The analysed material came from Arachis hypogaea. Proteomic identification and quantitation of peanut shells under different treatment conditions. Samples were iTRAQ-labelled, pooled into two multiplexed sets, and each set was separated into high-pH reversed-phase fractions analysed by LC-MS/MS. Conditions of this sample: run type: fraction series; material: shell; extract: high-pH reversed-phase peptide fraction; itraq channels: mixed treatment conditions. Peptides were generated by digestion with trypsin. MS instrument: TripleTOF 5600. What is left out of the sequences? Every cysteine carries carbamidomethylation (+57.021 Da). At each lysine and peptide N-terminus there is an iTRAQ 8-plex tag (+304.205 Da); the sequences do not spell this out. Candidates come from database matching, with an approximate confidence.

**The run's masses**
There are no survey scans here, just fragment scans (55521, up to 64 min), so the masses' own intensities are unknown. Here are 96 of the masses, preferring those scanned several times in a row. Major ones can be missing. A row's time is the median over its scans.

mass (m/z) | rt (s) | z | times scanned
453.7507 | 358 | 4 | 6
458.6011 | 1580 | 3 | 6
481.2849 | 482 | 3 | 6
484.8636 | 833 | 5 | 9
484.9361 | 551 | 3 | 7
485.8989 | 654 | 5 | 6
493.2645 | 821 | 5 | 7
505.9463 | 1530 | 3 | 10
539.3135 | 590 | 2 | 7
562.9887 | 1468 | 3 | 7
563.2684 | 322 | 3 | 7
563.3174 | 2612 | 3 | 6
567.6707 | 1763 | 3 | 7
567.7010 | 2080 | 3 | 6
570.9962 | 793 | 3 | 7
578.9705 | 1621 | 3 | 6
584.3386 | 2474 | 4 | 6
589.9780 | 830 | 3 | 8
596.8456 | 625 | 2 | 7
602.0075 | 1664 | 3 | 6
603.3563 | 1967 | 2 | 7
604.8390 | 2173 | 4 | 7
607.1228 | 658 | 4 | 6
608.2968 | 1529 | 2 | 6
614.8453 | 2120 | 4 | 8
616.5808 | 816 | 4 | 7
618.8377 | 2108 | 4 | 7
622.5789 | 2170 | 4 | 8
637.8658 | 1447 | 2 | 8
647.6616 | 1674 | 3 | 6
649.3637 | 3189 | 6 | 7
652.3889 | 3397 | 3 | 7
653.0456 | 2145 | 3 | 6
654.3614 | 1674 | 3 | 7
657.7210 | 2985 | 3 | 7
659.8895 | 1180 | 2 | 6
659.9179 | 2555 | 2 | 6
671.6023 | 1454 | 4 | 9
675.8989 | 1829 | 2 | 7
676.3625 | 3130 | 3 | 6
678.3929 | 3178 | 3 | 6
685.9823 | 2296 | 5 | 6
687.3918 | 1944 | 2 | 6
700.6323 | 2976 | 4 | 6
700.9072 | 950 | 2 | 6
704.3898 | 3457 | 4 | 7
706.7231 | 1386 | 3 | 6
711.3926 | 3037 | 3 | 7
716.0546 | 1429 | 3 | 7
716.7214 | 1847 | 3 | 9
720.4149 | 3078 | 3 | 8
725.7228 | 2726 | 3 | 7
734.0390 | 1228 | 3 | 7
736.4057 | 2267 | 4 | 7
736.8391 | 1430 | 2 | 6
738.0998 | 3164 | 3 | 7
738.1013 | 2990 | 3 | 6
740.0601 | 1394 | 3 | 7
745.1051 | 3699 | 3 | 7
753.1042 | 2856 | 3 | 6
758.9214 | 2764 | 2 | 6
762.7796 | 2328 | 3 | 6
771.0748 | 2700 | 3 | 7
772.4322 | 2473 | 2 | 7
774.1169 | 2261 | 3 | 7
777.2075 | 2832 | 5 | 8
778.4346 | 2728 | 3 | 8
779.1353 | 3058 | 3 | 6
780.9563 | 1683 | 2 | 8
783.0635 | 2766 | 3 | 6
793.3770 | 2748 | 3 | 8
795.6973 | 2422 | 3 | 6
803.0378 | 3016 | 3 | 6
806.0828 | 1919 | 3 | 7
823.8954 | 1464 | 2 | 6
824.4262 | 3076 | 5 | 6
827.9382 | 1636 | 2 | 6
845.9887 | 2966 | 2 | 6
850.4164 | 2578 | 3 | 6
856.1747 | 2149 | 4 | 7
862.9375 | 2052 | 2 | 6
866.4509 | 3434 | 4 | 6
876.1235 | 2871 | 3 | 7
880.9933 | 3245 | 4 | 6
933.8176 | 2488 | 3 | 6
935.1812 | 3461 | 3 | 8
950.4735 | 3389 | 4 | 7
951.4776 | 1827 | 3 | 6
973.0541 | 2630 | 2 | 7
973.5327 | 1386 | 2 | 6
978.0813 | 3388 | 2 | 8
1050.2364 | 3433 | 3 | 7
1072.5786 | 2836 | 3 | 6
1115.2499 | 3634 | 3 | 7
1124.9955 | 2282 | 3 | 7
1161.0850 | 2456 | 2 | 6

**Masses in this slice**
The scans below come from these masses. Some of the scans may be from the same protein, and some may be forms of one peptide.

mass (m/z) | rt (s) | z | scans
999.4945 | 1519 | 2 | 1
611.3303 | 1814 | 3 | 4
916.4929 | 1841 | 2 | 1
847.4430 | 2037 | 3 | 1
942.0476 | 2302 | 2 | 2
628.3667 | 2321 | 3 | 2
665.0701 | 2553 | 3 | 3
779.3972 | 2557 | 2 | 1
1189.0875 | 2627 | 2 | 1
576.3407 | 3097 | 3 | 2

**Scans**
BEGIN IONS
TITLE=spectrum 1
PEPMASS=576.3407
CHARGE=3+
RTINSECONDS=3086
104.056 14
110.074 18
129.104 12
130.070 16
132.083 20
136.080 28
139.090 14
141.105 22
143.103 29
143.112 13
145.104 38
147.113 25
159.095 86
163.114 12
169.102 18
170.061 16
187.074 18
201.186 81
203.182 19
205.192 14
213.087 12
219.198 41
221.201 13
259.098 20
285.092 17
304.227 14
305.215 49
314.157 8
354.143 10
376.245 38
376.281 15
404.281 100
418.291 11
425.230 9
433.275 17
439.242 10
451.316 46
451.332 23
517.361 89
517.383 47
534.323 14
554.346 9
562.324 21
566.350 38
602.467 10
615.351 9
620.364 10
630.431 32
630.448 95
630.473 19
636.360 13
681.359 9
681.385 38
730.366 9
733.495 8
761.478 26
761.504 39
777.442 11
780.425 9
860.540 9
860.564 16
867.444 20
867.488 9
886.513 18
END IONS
Leading candidate: VLLMVWDDK
Assignment confidence: very high, 98%
Protein: Phospholipase D (Ahy_Scaffold1g107167, A0A444WUT3)
Marked peaks: {"y1": 451.316, "y2": 566.350, "y3": 681.385, "y4": 867.444, "b1": 404.281, "b2": 517.361, "b3": 630.448, "b4": 761.478, "b5": 860.564, "y4-H2O^2": 425.230, "a1": 376.281, "a4": 733.495, "imm M": 104.056, "intact tag": 305.215}

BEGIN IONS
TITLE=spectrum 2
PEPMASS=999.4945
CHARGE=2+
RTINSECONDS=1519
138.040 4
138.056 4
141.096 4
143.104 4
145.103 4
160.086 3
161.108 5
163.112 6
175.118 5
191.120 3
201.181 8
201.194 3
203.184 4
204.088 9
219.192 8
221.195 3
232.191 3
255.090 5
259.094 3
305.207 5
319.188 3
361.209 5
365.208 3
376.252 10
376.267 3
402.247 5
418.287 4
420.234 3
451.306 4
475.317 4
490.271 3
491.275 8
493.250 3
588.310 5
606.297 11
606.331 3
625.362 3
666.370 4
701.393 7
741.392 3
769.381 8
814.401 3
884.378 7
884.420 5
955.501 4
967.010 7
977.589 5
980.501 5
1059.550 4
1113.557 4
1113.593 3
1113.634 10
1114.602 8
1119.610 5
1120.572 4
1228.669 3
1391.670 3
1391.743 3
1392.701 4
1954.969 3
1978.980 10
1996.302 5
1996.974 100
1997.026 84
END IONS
Leading candidate: ADDYN[Deamidated]ANNIIGENLR via the M+1 peak
Assignment confidence: low, 40%
Could also be: ADDYNAN[Deamidated]NIIGENLR via the M+1 peak (very low, 30%); ADDYN[Deamidated]AN[Deamidated]NIIGENLR (very low, 10%); ADDYN[Deamidated]ANN[Deamidated]IIGENLR (very low, 5%)
Protein: XS domain-containing protein (Ahy_A03g011363, A0A445DQL1)
Marked peaks (best match): {"y1": 175.118, "y3": 402.247, "y5": 588.310, "y6": 701.393, "y10": 1113.593, "y12": 1391.670, "b1": 376.252, "b2": 491.275, "b3": 606.297, "b4": 769.381, "b5": 884.378, "precursor": 1996.974, "y10+i": 1114.602}

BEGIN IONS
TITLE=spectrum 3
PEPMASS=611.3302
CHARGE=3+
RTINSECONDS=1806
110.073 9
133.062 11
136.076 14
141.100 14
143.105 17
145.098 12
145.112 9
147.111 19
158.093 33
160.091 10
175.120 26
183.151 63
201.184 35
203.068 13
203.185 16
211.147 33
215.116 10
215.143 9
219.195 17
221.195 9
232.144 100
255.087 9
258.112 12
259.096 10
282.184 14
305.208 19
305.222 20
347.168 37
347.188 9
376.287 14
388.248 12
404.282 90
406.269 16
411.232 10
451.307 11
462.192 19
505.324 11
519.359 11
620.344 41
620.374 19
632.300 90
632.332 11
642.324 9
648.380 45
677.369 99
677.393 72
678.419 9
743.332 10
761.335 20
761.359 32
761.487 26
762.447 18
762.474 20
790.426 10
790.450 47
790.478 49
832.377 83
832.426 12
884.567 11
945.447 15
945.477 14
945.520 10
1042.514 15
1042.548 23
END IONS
Leading candidate: VTDGLPLAEGLDDGR
Assignment confidence: very high, 99%
Protein: 25.3 kDa vesicle transport protein (Ahy_B10g105193, A0A444X7K5)
Marked peaks: {"y1": 175.120, "y2": 232.144, "y3": 347.168, "y4": 462.192, "y6": 632.300, "y7": 761.335, "y8": 832.377, "y9": 945.477, "y10": 1042.514, "b1": 404.282, "b2": 505.324, "b3": 620.344, "b4": 677.369, "b5": 790.450, "y1-NH3": 158.093, "y2-NH3": 215.116, "y7-H2O": 743.332, "a1": 376.287}

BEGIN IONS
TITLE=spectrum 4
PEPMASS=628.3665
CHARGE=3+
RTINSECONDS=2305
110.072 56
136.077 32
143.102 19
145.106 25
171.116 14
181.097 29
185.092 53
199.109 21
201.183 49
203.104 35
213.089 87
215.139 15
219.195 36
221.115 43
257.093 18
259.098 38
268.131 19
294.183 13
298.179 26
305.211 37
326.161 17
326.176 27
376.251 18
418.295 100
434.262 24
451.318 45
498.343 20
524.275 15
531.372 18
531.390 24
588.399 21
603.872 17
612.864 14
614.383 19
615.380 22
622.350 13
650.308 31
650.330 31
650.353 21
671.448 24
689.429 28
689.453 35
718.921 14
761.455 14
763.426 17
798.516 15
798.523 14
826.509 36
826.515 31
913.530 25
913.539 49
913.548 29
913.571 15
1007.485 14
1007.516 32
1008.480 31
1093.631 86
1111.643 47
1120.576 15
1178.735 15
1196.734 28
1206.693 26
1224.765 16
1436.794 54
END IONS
Leading candidate: IIGTHSPTIPDILTT
Assignment confidence: very high, 99%
Protein: Phospholipase D (Ahy_Scaffold1g107167, A0A444WUT3)
Marked peaks: {"y2": 221.115, "b1": 418.295, "b2": 531.390, "b3": 588.399, "b4": 689.453, "b5": 826.509, "b6": 913.539, "b8": 1111.643, "b9^2": 612.864, "b11": 1436.794, "y2-H2O": 203.104, "b4-H2O": 671.448, "b8-H2O": 1093.631, "b9-H2O": 1206.693, "b9-H2O^2": 603.872, "a5": 798.516, "precursor-H2O^3": 622.350, "imm H": 110.072, "intact tag": 305.211}

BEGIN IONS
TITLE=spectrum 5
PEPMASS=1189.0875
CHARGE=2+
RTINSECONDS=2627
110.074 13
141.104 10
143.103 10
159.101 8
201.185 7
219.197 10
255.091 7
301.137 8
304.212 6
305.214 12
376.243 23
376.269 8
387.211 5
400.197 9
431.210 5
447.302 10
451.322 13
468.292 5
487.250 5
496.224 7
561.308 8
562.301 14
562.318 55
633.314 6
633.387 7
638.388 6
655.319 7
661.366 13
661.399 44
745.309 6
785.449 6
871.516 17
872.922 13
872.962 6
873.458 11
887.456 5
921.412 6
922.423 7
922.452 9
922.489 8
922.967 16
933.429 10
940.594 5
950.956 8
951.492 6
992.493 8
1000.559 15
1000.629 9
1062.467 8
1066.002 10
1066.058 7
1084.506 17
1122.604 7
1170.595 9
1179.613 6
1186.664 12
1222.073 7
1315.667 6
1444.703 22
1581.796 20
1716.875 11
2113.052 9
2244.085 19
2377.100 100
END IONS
Leading candidate: AADVPIEWEEHYVGTEID
Assignment confidence: very high, 99%
Protein: Isopropylmalate dehydrogenase-like domain-containing protein (Ahy_B08g091007, A0A444Y177)
Marked peaks: {"y6": 633.314, "y8": 933.429, "y9": 1062.467, "b1": 376.243, "b3": 562.318, "b4": 661.366, "b6": 871.516, "b7": 1000.559, "b8": 1186.664, "b9": 1315.667, "b10": 1444.703, "b11": 1581.796, "b12^2": 872.922, "b13^2": 922.452, "b14^2": 950.956, "b16^2": 1066.002, "b17": 2244.085, "b15-H2O^2": 992.493, "b16-H2O": 2113.052, "a4": 633.387, "int. HYV": 400.197, "imm H": 110.074}

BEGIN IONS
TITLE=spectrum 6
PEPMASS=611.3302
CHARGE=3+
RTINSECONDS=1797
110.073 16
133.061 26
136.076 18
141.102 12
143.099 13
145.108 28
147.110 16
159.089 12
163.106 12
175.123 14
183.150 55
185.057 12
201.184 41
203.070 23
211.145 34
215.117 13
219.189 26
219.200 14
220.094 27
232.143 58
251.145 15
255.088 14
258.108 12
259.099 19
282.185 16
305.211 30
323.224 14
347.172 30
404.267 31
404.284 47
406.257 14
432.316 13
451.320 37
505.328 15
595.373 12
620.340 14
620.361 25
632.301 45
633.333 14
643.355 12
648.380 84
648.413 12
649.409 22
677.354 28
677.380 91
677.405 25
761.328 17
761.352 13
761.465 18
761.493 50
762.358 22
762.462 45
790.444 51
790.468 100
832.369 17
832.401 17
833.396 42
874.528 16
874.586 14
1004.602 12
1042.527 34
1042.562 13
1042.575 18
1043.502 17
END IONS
Same precursor as scan 3 and at about the same time. Shared peaks include that scan's b5, y1, y2, y3, y6, y7, y8 and y10.
Leading candidate: VTDGLPLAEGLDDGR
Assignment confidence: very high, 99%
Protein: 25.3 kDa vesicle transport protein (Ahy_B10g105193, A0A444X7K5)
Marked peaks: {"y1": 175.123, "y2": 232.143, "y3": 347.172, "y6": 632.301, "y7": 761.352, "y8": 832.369, "y10": 1042.527, "b1": 404.284, "b2": 505.328, "b3": 620.361, "b4": 677.380, "b5": 790.468, "y2-NH3": 215.117, "int. PLA": 282.185}

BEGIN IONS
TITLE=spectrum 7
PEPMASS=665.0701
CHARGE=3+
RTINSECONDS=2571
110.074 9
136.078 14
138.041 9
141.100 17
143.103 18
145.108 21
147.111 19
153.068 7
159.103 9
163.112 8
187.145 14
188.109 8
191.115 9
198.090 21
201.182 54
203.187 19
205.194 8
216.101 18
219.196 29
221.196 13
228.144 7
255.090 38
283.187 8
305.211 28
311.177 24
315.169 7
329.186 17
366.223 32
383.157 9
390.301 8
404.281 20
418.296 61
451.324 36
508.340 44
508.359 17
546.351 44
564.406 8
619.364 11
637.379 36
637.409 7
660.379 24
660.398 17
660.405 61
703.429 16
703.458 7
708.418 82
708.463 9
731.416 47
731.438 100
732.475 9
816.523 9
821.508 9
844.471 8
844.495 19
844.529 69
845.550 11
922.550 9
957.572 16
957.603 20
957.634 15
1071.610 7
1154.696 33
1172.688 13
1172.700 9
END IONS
Leading candidate: IQNAILNTIAEGK
Assignment confidence: very high, 99%
Protein: Isopropylmalate dehydrogenase-like domain-containing protein (Ahy_B08g091007, A0A444Y177)
Marked peaks: {"y1": 451.324, "y2": 508.340, "y3": 637.379, "y4": 708.418, "y5": 821.508, "y6": 922.550, "b1": 418.296, "b2": 546.351, "b3": 660.398, "b4": 731.438, "b5": 844.529, "b6": 957.603, "b8": 1172.688, "y3-H2O": 619.364, "b8-H2O": 1154.696, "a1": 390.301, "a5": 816.523, "intact tag": 305.211}

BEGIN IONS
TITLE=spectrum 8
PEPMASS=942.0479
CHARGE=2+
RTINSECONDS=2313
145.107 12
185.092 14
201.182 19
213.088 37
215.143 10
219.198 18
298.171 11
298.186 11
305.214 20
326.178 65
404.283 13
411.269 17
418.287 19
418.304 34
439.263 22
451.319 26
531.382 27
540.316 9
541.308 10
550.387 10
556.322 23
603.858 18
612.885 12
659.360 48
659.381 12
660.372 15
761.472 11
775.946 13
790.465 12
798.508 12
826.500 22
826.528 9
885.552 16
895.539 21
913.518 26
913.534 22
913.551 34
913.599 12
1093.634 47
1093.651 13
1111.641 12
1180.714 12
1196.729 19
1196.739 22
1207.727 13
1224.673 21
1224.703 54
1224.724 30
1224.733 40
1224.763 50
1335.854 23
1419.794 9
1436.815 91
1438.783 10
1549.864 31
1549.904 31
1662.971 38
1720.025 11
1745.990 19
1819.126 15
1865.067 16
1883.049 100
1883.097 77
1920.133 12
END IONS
The same neutral mass as scan 4, at another charge and at about the same time. Shared peaks include that scan's b1, b2, b5, b6, b8 and b11.
Leading candidate: IIGTHSPTIPDILTT
Assignment confidence: very high, 99%
Protein: Phospholipase D (Ahy_Scaffold1g107167, A0A444WUT3)
Marked peaks: {"y6": 659.360, "b1": 418.304, "b2": 531.382, "b5": 826.500, "b6": 913.534, "b8": 1111.641, "b8^2": 556.322, "b9": 1224.724, "b11": 1436.815, "b12": 1549.904, "b13": 1662.971, "b6-H2O": 895.539, "b8-H2O": 1093.634, "b9-H2O^2": 603.858, "b14-H2O": 1745.990, "a5": 798.508, "a9": 1196.729, "intact tag": 305.214}

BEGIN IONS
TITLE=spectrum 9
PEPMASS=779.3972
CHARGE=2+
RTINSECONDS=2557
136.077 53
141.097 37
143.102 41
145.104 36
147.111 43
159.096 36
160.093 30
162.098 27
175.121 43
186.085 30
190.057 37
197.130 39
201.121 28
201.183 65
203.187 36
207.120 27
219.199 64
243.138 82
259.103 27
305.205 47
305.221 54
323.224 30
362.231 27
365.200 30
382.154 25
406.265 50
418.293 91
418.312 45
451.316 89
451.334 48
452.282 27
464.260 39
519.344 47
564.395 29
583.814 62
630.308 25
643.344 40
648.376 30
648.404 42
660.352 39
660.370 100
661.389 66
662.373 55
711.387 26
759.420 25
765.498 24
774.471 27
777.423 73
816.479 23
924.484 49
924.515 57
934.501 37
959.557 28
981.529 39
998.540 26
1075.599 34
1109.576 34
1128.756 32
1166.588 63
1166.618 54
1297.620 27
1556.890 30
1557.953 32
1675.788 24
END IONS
Leading candidate: TIEEFGQGMEL
Assignment confidence: very high, 99%
Protein: EKC/KEOPS complex subunit (Ahy_A08g037995, A0A445BSB8)
Marked peaks: {"b1": 406.265, "b2": 519.344, "b3": 648.376, "b4": 777.423, "b5": 924.484, "b6": 981.529, "b7": 1109.576, "b8": 1166.588, "b9": 1297.620, "y2-H2O": 243.138, "b4-H2O": 759.420}

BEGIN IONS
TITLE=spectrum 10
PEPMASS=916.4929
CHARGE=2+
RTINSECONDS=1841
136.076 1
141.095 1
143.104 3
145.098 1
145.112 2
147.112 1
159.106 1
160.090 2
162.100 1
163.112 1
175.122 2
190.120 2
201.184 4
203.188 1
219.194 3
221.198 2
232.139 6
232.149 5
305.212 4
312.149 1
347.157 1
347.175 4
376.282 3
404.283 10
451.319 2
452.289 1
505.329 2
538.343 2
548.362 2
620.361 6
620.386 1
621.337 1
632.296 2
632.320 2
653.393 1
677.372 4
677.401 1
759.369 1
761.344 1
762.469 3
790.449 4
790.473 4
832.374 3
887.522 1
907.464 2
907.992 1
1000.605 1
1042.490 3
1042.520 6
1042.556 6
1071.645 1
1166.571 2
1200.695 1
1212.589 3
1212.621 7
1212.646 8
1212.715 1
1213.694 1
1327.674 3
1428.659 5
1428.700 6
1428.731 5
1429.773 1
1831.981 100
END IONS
The same neutral mass as scan 3, at another charge. Recurring here: scan 3's b2, b4, y1, y2, y6, y7, y8 and y10.
Leading candidate: VTDGLPLAEGLDDGR
Assignment confidence: very high, 99%
Protein: 25.3 kDa vesicle transport protein (Ahy_B10g105193, A0A444X7K5)
Marked peaks: {"y1": 175.122, "y2": 232.139, "y6": 632.296, "y7": 761.344, "y8": 832.374, "y10": 1042.520, "y12": 1212.621, "y13": 1327.674, "y14": 1428.700, "b1": 404.283, "b2": 505.329, "b3": 620.361, "b4": 677.372, "b5": 790.473, "b6": 887.522, "b7": 1000.605, "b8": 1071.645, "b9": 1200.695, "a1": 376.282, "a5": 762.469, "precursor-NH3^2": 907.992, "precursor": 1831.981, "intact tag": 305.212}

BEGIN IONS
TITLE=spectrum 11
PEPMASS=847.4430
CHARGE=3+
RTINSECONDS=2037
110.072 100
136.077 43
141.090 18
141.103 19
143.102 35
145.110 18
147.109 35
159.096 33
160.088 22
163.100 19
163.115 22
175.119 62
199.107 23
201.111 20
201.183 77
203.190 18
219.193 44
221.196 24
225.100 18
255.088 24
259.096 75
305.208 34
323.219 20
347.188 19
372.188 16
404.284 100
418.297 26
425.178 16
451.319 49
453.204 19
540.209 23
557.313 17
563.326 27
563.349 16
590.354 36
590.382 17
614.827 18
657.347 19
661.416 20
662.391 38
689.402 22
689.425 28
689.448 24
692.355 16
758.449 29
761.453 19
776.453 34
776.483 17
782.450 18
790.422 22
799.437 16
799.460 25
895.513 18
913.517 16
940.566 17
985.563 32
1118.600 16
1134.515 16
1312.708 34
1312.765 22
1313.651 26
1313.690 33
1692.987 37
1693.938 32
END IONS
Leading candidate: VWVSHEADPETWHVQIFR
Assignment confidence: very high, 99%
Protein: Phospholipase D (Ahy_Scaffold1g107167, A0A444WUT3)
Marked peaks: {"y1": 175.119, "y4": 563.326, "y5": 662.391, "y6": 799.460, "b1": 404.284, "b2": 590.354, "b3": 689.425, "b4": 776.453, "b5": 913.517, "b7^2": 557.313, "b8^2": 614.827, "b4-H2O": 758.449, "b5-H2O": 895.513, "int. SHEA": 425.178, "imm H": 110.072}

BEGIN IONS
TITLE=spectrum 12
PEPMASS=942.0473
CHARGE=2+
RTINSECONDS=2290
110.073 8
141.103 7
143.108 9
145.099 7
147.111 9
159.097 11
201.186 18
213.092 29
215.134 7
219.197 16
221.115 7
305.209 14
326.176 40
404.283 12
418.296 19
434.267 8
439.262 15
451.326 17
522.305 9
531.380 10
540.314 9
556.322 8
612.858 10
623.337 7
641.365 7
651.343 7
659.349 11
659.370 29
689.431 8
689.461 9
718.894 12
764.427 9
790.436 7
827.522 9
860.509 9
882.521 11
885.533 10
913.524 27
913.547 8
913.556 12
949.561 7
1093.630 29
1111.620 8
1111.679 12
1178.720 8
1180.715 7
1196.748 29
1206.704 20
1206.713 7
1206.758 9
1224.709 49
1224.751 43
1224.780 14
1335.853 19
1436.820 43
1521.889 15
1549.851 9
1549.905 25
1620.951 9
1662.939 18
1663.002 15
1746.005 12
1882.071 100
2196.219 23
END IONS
The same precursor as scan 8 and at about the same time. Recurring here: scan 8's b6, b8, b8^2, b9, b11, b12, b13 and y6.
Leading candidate: IIGTHSPTIPDILTT
Assignment confidence: very high, 99%
Protein: Phospholipase D (Ahy_Scaffold1g107167, A0A444WUT3)
Marked peaks: {"y2": 221.115, "y6": 659.370, "b1": 418.296, "b2": 531.380, "b4": 689.461, "b6": 913.547, "b8": 1111.620, "b8^2": 556.322, "b9": 1224.709, "b9^2": 612.858, "b11": 1436.820, "b11^2": 718.894, "b12": 1549.905, "b13": 1663.002, "b14^2": 882.521, "y6-H2O": 641.365, "b8-H2O": 1093.630, "b9-H2O": 1206.713, "b14-H2O": 1746.005, "int. IPD": 326.176, "imm H": 110.073}

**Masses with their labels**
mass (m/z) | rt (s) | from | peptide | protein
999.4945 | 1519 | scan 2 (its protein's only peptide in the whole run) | ADDYN[Deamidated]ANNIIGENLR via the M+1 peak (modification uncertain) | XS domain-containing protein (A0A445DQL1) (rests on one peptide)
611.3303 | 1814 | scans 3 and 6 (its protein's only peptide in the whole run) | VTDGLPLAEGLDDGR | 25.3 kDa vesicle transport protein (A0A444X7K5) (rests on one peptide)
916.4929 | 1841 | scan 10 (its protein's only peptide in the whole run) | VTDGLPLAEGLDDGR | 25.3 kDa vesicle transport protein (A0A444X7K5) (rests on one peptide)
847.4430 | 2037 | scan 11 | VWVSHEADPETWHVQIFR | Phospholipase D (A0A444WUT3)
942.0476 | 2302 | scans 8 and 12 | IIGTHSPTIPDILTT | Phospholipase D (A0A444WUT3)
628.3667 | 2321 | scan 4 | IIGTHSPTIPDILTT | Phospholipase D (A0A444WUT3)
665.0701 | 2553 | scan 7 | IQNAILNTIAEGK | Isopropylmalate dehydrogenase-like domain-containing protein (A0A444Y177)
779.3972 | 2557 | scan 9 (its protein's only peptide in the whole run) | TIEEFGQGMEL | EKC/KEOPS complex subunit (A0A445BSB8) (rests on one peptide)
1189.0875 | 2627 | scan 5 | AADVPIEWEEHYVGTEID | Isopropylmalate dehydrogenase-like domain-containing protein (A0A444Y177)
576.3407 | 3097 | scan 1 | VLLMVWDDK | Phospholipase D (A0A444WUT3)

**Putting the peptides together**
- Scans 1, 4, 8, 11 and 12: 3 peptides of Phospholipase D (Ahy_Scaffold1g107167, A0A444WUT3). These scans cover residues 301-309, 525-542 and 863-877 of its 877 residues.
- Scans 5 and 7: 2 peptides of Isopropylmalate dehydrogenase-like domain-containing protein (Ahy_B08g091007, A0A444Y177). These scans cover residues 52-69 and 323-335 of its 358 residues.